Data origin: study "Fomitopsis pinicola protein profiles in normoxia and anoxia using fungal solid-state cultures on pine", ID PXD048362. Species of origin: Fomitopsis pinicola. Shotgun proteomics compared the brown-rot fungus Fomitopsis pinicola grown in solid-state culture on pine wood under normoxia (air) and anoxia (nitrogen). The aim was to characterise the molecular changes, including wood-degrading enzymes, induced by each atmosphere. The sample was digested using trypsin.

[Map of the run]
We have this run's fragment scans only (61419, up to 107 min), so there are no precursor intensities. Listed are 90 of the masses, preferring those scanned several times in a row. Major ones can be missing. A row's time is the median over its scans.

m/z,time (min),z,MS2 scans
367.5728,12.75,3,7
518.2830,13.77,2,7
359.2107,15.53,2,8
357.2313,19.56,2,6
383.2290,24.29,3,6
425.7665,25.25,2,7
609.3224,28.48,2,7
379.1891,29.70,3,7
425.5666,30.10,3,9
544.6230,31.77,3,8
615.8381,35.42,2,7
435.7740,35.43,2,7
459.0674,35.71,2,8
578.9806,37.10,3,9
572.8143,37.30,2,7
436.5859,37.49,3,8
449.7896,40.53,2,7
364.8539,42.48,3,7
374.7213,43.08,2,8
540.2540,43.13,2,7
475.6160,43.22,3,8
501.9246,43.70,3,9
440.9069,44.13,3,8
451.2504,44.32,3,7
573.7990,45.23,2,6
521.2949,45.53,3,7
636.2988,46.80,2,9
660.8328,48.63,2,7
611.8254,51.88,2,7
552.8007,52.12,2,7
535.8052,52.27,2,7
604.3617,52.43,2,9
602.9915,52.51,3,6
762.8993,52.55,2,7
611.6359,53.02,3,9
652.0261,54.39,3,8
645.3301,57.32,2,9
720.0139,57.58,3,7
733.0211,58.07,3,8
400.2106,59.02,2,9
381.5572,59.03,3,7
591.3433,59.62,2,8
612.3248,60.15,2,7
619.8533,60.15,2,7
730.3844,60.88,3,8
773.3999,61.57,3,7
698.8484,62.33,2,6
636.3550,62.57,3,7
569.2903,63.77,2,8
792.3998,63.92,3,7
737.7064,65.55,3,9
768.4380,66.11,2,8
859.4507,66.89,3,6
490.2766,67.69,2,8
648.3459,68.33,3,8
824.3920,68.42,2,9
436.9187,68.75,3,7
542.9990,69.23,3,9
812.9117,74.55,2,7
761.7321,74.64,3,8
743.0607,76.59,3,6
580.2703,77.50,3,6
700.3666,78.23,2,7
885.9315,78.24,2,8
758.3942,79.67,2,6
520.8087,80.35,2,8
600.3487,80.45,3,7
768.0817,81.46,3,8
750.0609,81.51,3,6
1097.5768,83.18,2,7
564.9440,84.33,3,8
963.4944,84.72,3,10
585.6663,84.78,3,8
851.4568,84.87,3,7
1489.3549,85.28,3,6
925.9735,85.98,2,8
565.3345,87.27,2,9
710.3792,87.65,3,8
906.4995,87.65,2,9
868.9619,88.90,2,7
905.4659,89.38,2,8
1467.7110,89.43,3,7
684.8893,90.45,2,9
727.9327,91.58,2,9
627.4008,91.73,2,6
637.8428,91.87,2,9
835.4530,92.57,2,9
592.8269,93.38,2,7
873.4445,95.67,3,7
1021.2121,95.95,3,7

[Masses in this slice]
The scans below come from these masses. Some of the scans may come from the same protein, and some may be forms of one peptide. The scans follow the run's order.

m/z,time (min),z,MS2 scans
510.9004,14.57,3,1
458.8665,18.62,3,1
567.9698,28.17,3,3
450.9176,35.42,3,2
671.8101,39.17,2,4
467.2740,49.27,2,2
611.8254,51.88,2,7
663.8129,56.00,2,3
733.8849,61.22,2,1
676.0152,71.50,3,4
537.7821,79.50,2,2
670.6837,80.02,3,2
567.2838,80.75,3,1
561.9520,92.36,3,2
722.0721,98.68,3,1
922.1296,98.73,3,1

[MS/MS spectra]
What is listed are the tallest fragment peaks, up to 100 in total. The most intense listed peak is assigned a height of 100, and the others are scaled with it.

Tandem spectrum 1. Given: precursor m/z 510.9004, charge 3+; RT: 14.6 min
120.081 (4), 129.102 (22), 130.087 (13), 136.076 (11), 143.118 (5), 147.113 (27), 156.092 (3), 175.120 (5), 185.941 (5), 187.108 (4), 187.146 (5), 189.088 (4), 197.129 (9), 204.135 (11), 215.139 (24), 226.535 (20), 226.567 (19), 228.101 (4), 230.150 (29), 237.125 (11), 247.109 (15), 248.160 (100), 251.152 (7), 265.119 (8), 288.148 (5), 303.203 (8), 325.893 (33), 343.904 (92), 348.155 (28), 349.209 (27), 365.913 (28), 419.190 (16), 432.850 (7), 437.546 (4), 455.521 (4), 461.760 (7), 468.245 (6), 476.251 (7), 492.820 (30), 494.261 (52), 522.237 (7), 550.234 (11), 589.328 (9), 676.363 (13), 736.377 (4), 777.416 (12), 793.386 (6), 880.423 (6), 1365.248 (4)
First choice: RMMMTSGSTTHYK
Confidence: 90%
Not ruled out: none
Protein: ADP/ATP translocase (FOMPIDRAFT_1022048, S8EI11, Fomitopsis schrenkii)
Peaks accounted for: 129.102 = y1-H2O, 130.087 = y1-NH3, 136.076 = imm Y, 147.113 = y1, 288.148 = b2, 419.190 = b3, 522.237 = a4, 550.234 = b4, 736.377 = y6, 793.386 = y7, 880.423 = y8

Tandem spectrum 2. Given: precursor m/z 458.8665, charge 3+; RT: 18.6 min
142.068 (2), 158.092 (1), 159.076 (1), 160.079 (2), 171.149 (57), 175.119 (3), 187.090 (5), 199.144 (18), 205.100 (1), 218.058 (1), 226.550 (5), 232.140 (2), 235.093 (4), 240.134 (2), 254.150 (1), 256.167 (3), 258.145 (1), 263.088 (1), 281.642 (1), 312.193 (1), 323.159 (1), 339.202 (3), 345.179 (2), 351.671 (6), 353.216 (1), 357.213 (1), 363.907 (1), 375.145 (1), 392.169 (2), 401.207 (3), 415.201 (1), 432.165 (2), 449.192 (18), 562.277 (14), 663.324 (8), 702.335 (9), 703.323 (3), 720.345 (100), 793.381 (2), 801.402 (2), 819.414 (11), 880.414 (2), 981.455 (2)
Compared with scan 1, this peptide measures about 156.10 Da lighter. The peaks in common include scan 1's y7 and y8. Moved by the same mass: that scan's b3 to 263.088 (b2 here).
First choice: MMMTSGSTTHYK
Confidence: 90%
Not ruled out: none
Protein: ADP/ATP translocase (FOMPIDRAFT_1022048, S8EI11, Fomitopsis schrenkii)
Peaks accounted for: 235.093 = a2, 263.088 = b2, 793.381 = y7, 880.414 = y8, 981.455 = y9
Further peaks fit a co-eluting peptide: VVGTIGC[Carbamidomethyl]GR (2+), giving 175.119 = y1, 199.144 = b2, 232.140 = y2, 256.167 = b3, 357.213 = b4, 392.169 = y3, 449.192 = y4, 562.277 = y5, 663.324 = y6, 720.345 = y7, 819.414 = y8

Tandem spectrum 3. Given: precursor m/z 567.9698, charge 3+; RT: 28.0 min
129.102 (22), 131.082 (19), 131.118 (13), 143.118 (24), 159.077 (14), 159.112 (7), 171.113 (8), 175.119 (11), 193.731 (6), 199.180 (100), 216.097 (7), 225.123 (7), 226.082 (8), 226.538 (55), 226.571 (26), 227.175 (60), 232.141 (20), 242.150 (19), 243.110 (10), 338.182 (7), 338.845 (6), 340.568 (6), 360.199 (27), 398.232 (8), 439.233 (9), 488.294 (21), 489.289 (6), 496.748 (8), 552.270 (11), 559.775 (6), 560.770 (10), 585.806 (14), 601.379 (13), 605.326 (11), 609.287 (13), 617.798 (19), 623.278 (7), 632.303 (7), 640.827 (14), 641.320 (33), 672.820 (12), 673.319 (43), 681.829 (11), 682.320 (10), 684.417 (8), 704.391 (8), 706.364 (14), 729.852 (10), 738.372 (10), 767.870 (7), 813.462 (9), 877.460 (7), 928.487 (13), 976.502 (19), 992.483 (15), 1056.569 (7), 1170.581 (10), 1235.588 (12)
First choice: LLIQNQDEM[Oxidation]IKQGR
Confidence: 99%
Not ruled out: none
Protein: ADP/ATP translocase (FOMPIDRAFT_1022048, S8EI11, Fomitopsis schrenkii)
Peaks accounted for: 175.119 = y1, 199.180 = a2, 227.175 = b2, 232.141 = y2, 242.150 = int(IQ), 243.110 = int(QN), 360.199 = y3, 439.233 = y7 2+, 488.294 = y4, 496.748 = y8 2+, 552.270 = y9-NH3 2+, 560.770 = y9 2+, 601.379 = y5, 609.287 = y10-NH3 2+, 617.798 = y10 2+, 672.820 = y11-H2O 2+, 673.319 = y11-NH3 2+, 681.829 = y11 2+, 684.417 = y6-CH4SO, 706.364 = y12-CH4SO 2+, 729.852 = y12-NH3 2+, 738.372 = y12 2+, 813.462 = y7-CH4SO, 877.460 = y7, 928.487 = y8-CH4SO, 992.483 = y8, 1170.581 = y10-CH4SO

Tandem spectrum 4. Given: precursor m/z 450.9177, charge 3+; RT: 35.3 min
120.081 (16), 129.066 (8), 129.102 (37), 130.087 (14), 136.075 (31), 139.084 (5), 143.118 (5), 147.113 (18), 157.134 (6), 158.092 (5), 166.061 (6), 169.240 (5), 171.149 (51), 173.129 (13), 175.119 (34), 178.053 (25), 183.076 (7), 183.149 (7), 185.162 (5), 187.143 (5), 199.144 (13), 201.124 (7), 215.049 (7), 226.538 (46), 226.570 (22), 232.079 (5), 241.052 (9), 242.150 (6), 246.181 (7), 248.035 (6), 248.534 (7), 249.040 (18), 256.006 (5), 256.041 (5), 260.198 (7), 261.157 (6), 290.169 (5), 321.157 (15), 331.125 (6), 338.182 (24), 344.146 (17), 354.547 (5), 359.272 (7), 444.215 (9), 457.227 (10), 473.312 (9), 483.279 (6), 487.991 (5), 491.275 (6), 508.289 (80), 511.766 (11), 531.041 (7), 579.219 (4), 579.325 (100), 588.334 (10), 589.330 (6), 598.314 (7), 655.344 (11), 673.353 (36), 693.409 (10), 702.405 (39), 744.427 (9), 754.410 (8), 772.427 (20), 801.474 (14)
First choice: KTLASDGVAGLYR
Confidence: 90%
Not ruled out: none
Protein: ADP/ATP translocase (FOMPIDRAFT_1022048, S8EI11, Fomitopsis schrenkii)
Peaks accounted for: 136.075 = imm Y, 158.092 = y1-NH3, 175.119 = y1, 242.150 = b5-H2O 2+, 290.169 = y5 2+, 321.157 = y2-NH3, 331.125 = int(ASDG), 338.182 = y2, 508.289 = y4, 579.325 = y5, 598.314 = b6-H2O, 655.344 = b7-H2O, 673.353 = b7, 744.427 = a8, 754.410 = b8-H2O, 772.427 = b8

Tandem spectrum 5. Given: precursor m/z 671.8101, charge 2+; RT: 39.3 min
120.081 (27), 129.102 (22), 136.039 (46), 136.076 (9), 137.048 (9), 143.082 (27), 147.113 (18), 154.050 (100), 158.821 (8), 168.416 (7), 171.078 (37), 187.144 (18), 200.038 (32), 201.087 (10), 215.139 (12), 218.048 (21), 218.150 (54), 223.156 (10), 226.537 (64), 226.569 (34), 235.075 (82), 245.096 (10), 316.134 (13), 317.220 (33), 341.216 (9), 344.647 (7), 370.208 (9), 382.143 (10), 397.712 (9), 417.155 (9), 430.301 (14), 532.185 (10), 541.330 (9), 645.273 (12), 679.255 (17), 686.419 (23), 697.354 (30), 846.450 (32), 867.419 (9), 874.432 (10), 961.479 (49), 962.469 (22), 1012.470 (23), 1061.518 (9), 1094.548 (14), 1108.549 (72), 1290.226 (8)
First choice: SM[Oxidation]FDC[Carbamidomethyl]GAQIVAK
Confidence: 99%
Not ruled out: none
Protein: ADP/ATP translocase (FOMPIDRAFT_1022048, S8EI11, Fomitopsis schrenkii)
Peaks accounted for: 120.081 = imm F, 129.102 = y1-H2O, 147.113 = y1, 171.078 = b2-CH4SO, 218.150 = y2, 235.075 = b2, 317.220 = y3, 341.216 = int(QIV), 370.208 = int(GAQI), 382.143 = b3, 417.155 = int(C[Carbamidomethyl]GAQ), 430.301 = y4, 541.330 = y5-NH3, 686.419 = y7, 846.450 = y8, 961.479 = y9, 1108.549 = y10

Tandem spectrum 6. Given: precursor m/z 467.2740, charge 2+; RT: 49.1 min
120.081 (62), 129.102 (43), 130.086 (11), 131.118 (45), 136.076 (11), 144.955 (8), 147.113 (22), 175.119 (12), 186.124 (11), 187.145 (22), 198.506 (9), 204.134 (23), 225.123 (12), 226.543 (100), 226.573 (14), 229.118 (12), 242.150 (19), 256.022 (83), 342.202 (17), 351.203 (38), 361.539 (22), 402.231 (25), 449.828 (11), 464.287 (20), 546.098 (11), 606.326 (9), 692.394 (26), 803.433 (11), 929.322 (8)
First choice: LQEVLFGK
Confidence: 99%
Not ruled out: none
Protein: ADP/ATP translocase (FOMPIDRAFT_1022048, S8EI11, Fomitopsis schrenkii)
Peaks accounted for: 120.081 = imm F, 129.102 = y1-H2O, 130.086 = y1-NH3, 147.113 = y1, 186.124 = y2-H2O, 204.134 = y2, 225.123 = b2-NH3, 242.150 = b2, 342.202 = int(EVL), 351.203 = y3, 464.287 = y4, 692.394 = y6, 803.433 = y7-NH3

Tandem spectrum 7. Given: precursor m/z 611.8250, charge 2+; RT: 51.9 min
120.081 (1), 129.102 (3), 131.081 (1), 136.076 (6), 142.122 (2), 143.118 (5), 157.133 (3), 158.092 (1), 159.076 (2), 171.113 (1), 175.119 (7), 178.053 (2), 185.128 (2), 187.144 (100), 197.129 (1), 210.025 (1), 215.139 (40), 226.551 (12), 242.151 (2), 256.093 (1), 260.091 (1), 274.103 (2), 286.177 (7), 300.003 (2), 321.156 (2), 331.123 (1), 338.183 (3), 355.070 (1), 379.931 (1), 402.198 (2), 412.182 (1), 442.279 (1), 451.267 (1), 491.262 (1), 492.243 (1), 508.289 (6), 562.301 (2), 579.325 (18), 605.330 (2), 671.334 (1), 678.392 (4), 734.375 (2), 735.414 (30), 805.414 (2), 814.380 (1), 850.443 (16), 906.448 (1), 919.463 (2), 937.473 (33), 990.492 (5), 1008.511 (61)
Compared with scan 4, the neutral mass is about 128.10 Da lighter. The peaks in common include that scan's y1, y2, y4 and y5.
First choice: TLASDGVAGLYR
Confidence: 99%
Not ruled out: none
Protein: ADP/ATP translocase (FOMPIDRAFT_1022048, S8EI11, Fomitopsis schrenkii)
Peaks accounted for: 131.081 = int(AS-CO), 136.076 = imm Y, 143.118 = int(VA-CO), 157.133 = int(LA-CO), 158.092 = y1-NH3, 159.076 = int(AS), 171.113 = int(VA), 175.119 = y1, 185.128 = int(LA), 187.144 = a2, 197.129 = b2-H2O, 215.139 = b2, 242.151 = int(AGL), 256.093 = int(ASD-H2O), 274.103 = int(ASD), 286.177 = b3, 321.156 = y2-NH3, 331.123 = int(ASDG), 338.183 = y2, 451.267 = y3, 491.262 = y4-NH3, 508.289 = y4, 562.301 = y5-NH3, 579.325 = y5, 678.392 = y6, 735.414 = y7, 850.443 = y8, 919.463 = y9-H2O, 937.473 = y9, 990.492 = y10-H2O, 1008.511 = y10

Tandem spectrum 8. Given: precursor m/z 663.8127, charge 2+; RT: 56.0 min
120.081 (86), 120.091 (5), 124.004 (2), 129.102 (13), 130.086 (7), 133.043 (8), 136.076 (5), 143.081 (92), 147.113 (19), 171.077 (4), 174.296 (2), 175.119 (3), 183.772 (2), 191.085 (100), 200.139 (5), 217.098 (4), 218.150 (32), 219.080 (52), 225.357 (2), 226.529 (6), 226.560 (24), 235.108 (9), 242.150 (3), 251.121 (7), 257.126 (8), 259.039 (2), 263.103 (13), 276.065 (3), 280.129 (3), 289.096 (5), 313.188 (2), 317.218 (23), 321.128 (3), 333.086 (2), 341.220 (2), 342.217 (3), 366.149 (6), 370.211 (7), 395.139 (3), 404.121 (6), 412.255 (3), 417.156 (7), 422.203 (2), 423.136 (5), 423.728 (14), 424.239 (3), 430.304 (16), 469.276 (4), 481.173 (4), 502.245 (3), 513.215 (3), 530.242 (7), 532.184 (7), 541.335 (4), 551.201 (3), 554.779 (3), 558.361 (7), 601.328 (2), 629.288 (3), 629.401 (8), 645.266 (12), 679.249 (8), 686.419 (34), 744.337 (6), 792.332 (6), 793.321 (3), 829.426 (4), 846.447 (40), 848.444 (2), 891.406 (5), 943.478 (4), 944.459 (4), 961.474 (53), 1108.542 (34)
Relative to scan 5, the neutral mass is about 15.99 Da lighter. Shared peaks include scan 5's y1, y2, y3, y4, y7, y8, y9 and y10. Moved by the same mass: scan 5's b2 to 219.080, b3 to 366.149.
First choice: SMFDC[Carbamidomethyl]GAQIVAK
Confidence: 99%
Not ruled out: none
Protein: ADP/ATP translocase (FOMPIDRAFT_1022048, S8EI11, Fomitopsis schrenkii)
Peaks accounted for: 120.081 = imm F, 129.102 = y1-H2O, 130.086 = y1-NH3, 133.043 = imm C(cam), 147.113 = y1, 191.085 = a2, 200.139 = y2-H2O, 218.150 = y2, 219.080 = b2, 235.108 = int(FD-CO), 242.150 = int(QI), 257.126 = int(GAQ), 263.103 = int(FD), 276.065 = int(DC[Carbamidomethyl]), 289.096 = int(C[Carbamidomethyl]GA), 313.188 = int(AQI), 317.218 = y3, 333.086 = int(DC[Carbamidomethyl]G), 341.220 = int(QIV), 366.149 = b3, 370.211 = int(GAQI), 404.121 = int(DC[Carbamidomethyl]GA), 412.255 = int(AQIV), 417.156 = int(C[Carbamidomethyl]GAQ), 423.136 = int(FDC[Carbamidomethyl]), 423.728 = y8 2+, 430.304 = y4, 481.173 = b4, 541.335 = y5-NH3, 554.779 = y10 2+, 558.361 = y5, 629.401 = y6, 686.419 = y7, 829.426 = y8-NH3, 846.447 = y8, 943.478 = y9-H2O, 944.459 = y9-NH3, 961.474 = y9, 1108.542 = y10

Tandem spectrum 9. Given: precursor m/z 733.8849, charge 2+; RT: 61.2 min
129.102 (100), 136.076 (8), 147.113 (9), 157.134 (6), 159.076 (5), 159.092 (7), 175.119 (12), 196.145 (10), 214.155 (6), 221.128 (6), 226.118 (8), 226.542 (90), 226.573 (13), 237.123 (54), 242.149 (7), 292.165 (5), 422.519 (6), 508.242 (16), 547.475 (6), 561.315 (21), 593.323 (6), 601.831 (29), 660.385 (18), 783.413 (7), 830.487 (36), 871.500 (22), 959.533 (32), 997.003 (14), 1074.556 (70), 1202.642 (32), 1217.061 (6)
First choice: TYKDEGLVSLWR
Confidence: 99%
Not ruled out: none
Protein: ADP/ATP translocase (FOMPIDRAFT_1022048, S8EI11, Fomitopsis schrenkii)
Peaks accounted for: 136.076 = imm Y, 159.092 = imm W, 175.119 = y1, 237.123 = a2, 292.165 = int(YK), 508.242 = b4, 561.315 = y4, 593.323 = y10-NH3 2+, 601.831 = y10 2+, 660.385 = y5, 830.487 = y7, 959.533 = y8, 1074.556 = y9, 1202.642 = y10

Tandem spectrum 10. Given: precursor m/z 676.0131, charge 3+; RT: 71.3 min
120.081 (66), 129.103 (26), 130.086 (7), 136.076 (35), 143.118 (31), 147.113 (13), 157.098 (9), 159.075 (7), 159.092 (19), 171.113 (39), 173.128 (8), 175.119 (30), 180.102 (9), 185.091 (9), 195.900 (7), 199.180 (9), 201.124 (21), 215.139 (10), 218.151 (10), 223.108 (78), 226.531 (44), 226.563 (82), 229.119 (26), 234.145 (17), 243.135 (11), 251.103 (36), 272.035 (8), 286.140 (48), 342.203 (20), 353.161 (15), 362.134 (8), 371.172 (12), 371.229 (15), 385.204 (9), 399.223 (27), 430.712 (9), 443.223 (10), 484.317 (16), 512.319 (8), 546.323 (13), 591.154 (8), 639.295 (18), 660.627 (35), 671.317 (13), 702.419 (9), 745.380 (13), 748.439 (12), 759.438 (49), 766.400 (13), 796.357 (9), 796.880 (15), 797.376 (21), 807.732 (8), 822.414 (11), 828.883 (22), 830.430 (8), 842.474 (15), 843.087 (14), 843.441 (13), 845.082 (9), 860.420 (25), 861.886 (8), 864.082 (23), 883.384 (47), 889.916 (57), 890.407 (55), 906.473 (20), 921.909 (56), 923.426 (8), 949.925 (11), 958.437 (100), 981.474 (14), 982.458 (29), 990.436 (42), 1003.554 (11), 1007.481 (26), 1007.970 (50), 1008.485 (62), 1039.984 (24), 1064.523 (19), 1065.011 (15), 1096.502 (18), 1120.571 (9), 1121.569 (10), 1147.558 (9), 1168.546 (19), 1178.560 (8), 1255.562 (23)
First choice: TPKEFAADFLM[Oxidation]GGVSAAVAK
Confidence: 90%
Not ruled out: none
Protein: ADP/ATP translocase (FOMPIDRAFT_1022048, S8EI11, Fomitopsis schrenkii)
Peaks accounted for: 120.081 = imm F, 129.103 = y1-H2O, 130.086 = y1-NH3, 147.113 = y1, 171.113 = a2, 201.124 = y2-NH3, 218.151 = y2, 371.229 = y4-NH3, 430.712 = b8 2+, 546.323 = y6, 702.419 = y8, 745.380 = b7, 759.438 = y9, 842.474 = y10-CH4SO, 860.420 = b8, 906.473 = y10, 1007.481 = b9, 1120.571 = b10, 1121.569 = b10 isotope

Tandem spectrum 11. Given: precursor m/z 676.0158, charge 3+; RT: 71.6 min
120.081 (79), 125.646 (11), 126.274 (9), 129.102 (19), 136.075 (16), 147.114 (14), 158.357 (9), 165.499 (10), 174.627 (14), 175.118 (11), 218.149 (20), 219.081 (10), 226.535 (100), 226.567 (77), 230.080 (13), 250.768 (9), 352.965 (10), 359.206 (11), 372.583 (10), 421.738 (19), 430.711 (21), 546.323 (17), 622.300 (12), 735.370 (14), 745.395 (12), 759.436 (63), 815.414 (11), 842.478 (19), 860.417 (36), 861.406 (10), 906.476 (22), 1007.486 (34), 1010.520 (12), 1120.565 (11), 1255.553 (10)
Same precursor as scan 10 and at about the same time. Shared peaks include scan 10's b8 2+, b9, b10, y1, y2, y6, y9 and y10.
First choice: TPKEFAADFLM[Oxidation]GGVSAAVAK
Confidence: 90%
Not ruled out: none
Protein: ADP/ATP translocase (FOMPIDRAFT_1022048, S8EI11, Fomitopsis schrenkii)
Peaks accounted for: 120.081 = imm F, 129.102 = y1-H2O, 147.114 = y1, 218.149 = y2, 430.711 = b8 2+, 546.323 = y6, 745.395 = b7, 759.436 = y9, 842.478 = y10-CH4SO, 860.417 = b8, 906.476 = y10, 1007.486 = b9, 1120.565 = b10

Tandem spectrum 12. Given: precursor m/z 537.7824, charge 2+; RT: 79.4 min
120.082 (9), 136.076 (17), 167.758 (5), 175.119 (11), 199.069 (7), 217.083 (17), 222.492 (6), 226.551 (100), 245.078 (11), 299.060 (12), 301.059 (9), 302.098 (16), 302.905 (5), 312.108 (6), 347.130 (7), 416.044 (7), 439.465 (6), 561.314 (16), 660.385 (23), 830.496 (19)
Relative to scan 9, the neutral mass is about 392.20 Da lighter. Recurring here: scan 9's y1, y4, y5 and y7.
First choice: DEGLVSLWR
Confidence: 99%
Not ruled out: none
Protein: ADP/ATP translocase (FOMPIDRAFT_1022048, S8EI11, Fomitopsis schrenkii)
Peaks accounted for: 175.119 = y1, 217.083 = a2, 245.078 = b2, 302.098 = b3, 561.314 = y4, 660.385 = y5, 830.496 = y7

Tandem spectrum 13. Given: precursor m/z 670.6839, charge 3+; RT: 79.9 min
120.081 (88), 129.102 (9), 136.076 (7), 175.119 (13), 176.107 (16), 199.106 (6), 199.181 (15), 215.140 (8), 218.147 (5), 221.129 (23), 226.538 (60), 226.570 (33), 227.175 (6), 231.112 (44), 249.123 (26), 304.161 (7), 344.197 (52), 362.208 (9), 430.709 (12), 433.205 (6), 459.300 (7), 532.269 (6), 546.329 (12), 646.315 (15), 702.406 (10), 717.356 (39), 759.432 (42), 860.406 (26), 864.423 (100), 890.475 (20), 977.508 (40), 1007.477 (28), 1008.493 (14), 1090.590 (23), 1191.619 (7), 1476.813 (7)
Against scan 10, this peptide measures about 15.99 Da lighter. Shared peaks include that scan's b8, b8 2+, b9, y2, y6, y8 and y9. Moved by the same mass: that scan's y10 to 890.475.
First choice: TPKEFAADFLMGGVSAAVAK
Confidence: 90%
Not ruled out: none
Protein: ADP/ATP translocase (FOMPIDRAFT_1022048, S8EI11, Fomitopsis schrenkii)
Peaks accounted for: 120.081 = imm F, 129.102 = y1-H2O, 199.106 = b2, 218.147 = y2, 430.709 = b8 2+, 459.300 = y5, 546.329 = y6, 646.315 = b12-NH3 2+, 702.406 = y8, 759.432 = y9, 860.406 = b8, 890.475 = y10, 1007.477 = b9
Further peaks fit a co-eluting peptide: FTLIFANVEER (2+), giving 175.119 = y1, 249.123 = b2, 304.161 = y2, 362.208 = b3, 433.205 = y3, 532.269 = y4, 1090.590 = y9

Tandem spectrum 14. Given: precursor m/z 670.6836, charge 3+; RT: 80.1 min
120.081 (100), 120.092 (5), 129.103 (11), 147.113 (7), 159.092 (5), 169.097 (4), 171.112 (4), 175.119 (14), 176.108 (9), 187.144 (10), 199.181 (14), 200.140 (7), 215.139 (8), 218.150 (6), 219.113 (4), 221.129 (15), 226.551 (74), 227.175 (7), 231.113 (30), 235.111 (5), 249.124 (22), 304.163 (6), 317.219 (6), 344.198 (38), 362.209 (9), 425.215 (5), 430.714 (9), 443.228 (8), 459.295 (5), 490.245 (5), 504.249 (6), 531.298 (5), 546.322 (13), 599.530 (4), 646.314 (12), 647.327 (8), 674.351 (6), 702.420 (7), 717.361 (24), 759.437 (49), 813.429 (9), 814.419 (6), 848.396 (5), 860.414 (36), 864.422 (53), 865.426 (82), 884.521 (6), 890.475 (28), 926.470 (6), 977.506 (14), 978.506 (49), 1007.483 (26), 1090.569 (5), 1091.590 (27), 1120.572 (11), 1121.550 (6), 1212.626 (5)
Same precursor as scan 13 and at about the same time. Recurring here: scan 13's b8 2+, b9, y2, y5, y6, y8, y9 and y10.
First choice: TPKEFAADFLMGGVSAAVAK
Confidence: 99%
Not ruled out: none
Protein: ADP/ATP translocase (FOMPIDRAFT_1022048, S8EI11, Fomitopsis schrenkii)
Peaks accounted for: 120.081 = imm F, 129.103 = y1-H2O, 147.113 = y1, 171.112 = a2, 200.140 = y2-H2O, 218.150 = y2, 317.219 = y3, 430.714 = b8 2+, 459.295 = y5, 504.249 = b9 2+, 546.322 = y6, 646.314 = b12-NH3 2+, 674.351 = b6, 702.420 = y8, 759.437 = y9, 860.414 = b8, 890.475 = y10, 1007.483 = b9, 1120.572 = b10

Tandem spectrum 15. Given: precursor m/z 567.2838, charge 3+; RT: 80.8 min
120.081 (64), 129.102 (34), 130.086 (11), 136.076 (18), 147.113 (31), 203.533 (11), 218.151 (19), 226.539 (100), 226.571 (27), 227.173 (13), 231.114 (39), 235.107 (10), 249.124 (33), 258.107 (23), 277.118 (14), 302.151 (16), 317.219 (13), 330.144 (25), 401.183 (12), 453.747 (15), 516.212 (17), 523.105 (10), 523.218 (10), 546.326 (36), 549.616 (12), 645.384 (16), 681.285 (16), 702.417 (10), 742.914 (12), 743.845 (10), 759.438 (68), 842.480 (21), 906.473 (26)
Compared with scan 10, the neutral mass is about 326.19 Da lighter. Shared peaks include that scan's y1, y2, y6, y8, y9 and y10. Moved by the same mass: that scan's b9 to 681.285 (b6 here).
First choice: EFAADFLM[Oxidation]GGVSAAVAK
Confidence: 99%
Not ruled out: none
Protein: ADP/ATP translocase (FOMPIDRAFT_1022048, S8EI11, Fomitopsis schrenkii)
Peaks accounted for: 120.081 = imm F, 129.102 = y1-H2O, 130.086 = y1-NH3, 147.113 = y1, 218.151 = y2, 249.124 = a2, 258.107 = int(AAD), 277.118 = b2, 317.219 = y3, 330.144 = b3-H2O, 401.183 = b4-H2O, 516.212 = b5-H2O, 546.326 = y6, 681.285 = b6, 702.417 = y8, 759.438 = y9, 842.480 = y10-CH4SO, 906.473 = y10

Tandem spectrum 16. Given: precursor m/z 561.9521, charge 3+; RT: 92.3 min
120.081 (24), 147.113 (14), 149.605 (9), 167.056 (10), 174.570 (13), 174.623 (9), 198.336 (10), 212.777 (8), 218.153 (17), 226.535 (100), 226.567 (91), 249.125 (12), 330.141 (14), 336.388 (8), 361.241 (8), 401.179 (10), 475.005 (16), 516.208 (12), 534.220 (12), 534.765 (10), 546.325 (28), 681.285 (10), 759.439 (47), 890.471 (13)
Compared with scan 15, the neutral mass is about 16.00 Da lighter. The peaks in common include scan 15's b6, y1, y2, y6 and y9. Shifted by that mass: scan 15's y10 to 890.471.
First choice: EFAADFLMGGVSAAVAK
Confidence: 90%
Not ruled out: none
Protein: ADP/ATP translocase (FOMPIDRAFT_1022048, S8EI11, Fomitopsis schrenkii)
Peaks accounted for: 120.081 = imm F, 147.113 = y1, 218.153 = y2, 249.125 = a2, 330.141 = b3-H2O, 401.179 = b4-H2O, 516.208 = b5-H2O, 534.220 = b5, 546.325 = y6, 681.285 = b6, 759.439 = y9, 890.471 = y10

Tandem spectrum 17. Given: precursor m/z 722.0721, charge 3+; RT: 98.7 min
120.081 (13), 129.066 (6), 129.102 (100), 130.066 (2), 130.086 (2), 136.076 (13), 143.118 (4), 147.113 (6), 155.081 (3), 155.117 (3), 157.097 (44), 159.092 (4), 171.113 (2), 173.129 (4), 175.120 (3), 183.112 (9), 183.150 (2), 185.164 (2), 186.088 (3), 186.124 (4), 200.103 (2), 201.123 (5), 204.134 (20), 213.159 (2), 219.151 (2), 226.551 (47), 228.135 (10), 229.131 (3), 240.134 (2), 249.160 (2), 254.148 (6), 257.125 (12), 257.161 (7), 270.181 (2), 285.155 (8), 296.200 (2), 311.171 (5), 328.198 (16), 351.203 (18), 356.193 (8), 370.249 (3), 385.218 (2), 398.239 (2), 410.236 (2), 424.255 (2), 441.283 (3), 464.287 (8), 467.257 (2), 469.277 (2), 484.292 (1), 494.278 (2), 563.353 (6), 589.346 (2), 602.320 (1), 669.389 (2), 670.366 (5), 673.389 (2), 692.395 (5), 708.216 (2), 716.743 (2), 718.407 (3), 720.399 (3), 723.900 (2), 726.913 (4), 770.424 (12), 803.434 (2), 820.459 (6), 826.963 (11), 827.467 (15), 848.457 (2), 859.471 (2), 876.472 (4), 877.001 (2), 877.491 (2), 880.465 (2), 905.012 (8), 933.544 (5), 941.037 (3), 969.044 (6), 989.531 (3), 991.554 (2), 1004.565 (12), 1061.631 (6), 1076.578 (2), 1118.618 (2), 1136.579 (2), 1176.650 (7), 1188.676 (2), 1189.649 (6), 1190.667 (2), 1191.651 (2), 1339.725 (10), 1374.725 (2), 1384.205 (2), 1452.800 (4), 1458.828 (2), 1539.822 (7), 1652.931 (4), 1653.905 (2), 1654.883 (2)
Compared with scan 6, this peptide measures about 1230.66 Da heavier. Shared peaks include that scan's y1, y2, y3, y4 and y6.
First choice: GVAGAGVLSLYDKLQEVLFGK
Confidence: 99%
Not ruled out: none
Protein: ADP/ATP translocase (FOMPIDRAFT_1022048, S8EI11, Fomitopsis schrenkii)
Peaks accounted for: 120.081 = imm F, 129.066 = int(AG), 129.102 = a2, 130.086 = y1-NH3, 136.076 = imm Y, 143.118 = int(VA-CO), 147.113 = y1, 157.097 = b2, 171.113 = int(VA), 173.129 = int(LS-CO), 183.112 = int(LS-H2O), 185.164 = int(VL-CO), 186.088 = int(GAG), 186.124 = y2-H2O, 200.103 = int(AGA), 201.123 = int(LS), 204.134 = y2, 213.159 = int(VL), 228.135 = b3, 257.125 = int(AGAG), 257.161 = a4, 270.181 = int(GVL), 285.155 = b4, 328.198 = a5, 351.203 = y3, 356.193 = b5, 464.287 = y4, 494.278 = b7-H2O, 563.353 = y5, 670.366 = y11 2+, 692.395 = y6, 718.407 = y12-NH3 2+, 726.913 = y12 2+, 770.424 = y13 2+, 803.434 = y7-NH3, 820.459 = y7, 826.963 = y14 2+, 827.467 = y14 2+ isotope, 905.012 = y16 2+, 933.544 = y8, 969.044 = y18 2+, 1004.565 = y19 2+, 1061.631 = y9, 1176.650 = y10, 1339.725 = y11, 1452.800 = y12, 1539.822 = y13, 1652.931 = y14

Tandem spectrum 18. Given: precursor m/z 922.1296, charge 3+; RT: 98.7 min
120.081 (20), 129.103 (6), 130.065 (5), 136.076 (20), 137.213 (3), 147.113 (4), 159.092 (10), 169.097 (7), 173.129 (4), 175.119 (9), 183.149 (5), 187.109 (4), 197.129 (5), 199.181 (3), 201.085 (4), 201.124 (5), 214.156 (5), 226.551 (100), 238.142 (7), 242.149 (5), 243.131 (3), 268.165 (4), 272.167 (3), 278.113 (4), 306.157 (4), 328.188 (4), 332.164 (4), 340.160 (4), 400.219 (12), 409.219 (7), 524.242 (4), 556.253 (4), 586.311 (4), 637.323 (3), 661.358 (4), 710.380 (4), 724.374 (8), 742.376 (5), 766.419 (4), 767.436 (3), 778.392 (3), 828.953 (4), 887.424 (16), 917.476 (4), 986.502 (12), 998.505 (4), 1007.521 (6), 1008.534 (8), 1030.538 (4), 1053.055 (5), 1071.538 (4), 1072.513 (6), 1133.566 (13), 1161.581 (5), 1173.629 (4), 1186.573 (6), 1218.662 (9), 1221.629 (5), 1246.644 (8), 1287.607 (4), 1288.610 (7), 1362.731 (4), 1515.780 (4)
First choice: WFGGNLASGGAAGATSLLFVYSLDYAR
Confidence: 90%
Not ruled out: none
Protein: ADP/ATP translocase (FOMPIDRAFT_1022048, S8EI11, Fomitopsis schrenkii)
Peaks accounted for: 120.081 = imm F, 136.076 = imm Y, 159.092 = imm W, 175.119 = y1, 306.157 = a2, 409.219 = y3, 524.242 = y4, 637.323 = y5, 724.374 = y6, 887.424 = y7, 986.502 = y8, 1133.566 = y9, 1246.644 = y10

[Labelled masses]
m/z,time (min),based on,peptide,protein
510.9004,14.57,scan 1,RMMMTSGSTTHYK,ADP/ATP translocase (S8EI11)
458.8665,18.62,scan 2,MMMTSGSTTHYK,ADP/ATP translocase (S8EI11)
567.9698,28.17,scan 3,LLIQNQDEM[Oxidation]IKQGR,ADP/ATP translocase (S8EI11)
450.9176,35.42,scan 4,KTLASDGVAGLYR,ADP/ATP translocase (S8EI11)
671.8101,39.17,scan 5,SM[Oxidation]FDC[Carbamidomethyl]GAQIVAK,ADP/ATP translocase (S8EI11)
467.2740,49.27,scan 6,LQEVLFGK,ADP/ATP translocase (S8EI11)
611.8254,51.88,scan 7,TLASDGVAGLYR,ADP/ATP translocase (S8EI11)
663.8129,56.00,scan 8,SMFDC[Carbamidomethyl]GAQIVAK,ADP/ATP translocase (S8EI11)
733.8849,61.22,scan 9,TYKDEGLVSLWR,ADP/ATP translocase (S8EI11)
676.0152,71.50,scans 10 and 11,TPKEFAADFLM[Oxidation]GGVSAAVAK,ADP/ATP translocase (S8EI11)
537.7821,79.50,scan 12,DEGLVSLWR,ADP/ATP translocase (S8EI11)
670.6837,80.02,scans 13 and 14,TPKEFAADFLMGGVSAAVAK,ADP/ATP translocase (S8EI11)
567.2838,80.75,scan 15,EFAADFLM[Oxidation]GGVSAAVAK,ADP/ATP translocase (S8EI11)
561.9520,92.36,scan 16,EFAADFLMGGVSAAVAK,ADP/ATP translocase (S8EI11)
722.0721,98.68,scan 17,GVAGAGVLSLYDKLQEVLFGK,ADP/ATP translocase (S8EI11)
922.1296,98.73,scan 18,WFGGNLASGGAAGATSLLFVYSLDYAR,ADP/ATP translocase (S8EI11)

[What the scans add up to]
- Scans 1, 2, 3, 4, 5, 6, 7, 8, 9, 10, 11, 12, 13, 14, 15, 16, 17 and 18: 13 peptides of ADP/ATP translocase (FOMPIDRAFT_1022048, S8EI11, Fomitopsis schrenkii). These scans cover residues 9-28, 39-52, 67-78, 116-142, 169-181, 244-268 and 285-305 of its 312 residues.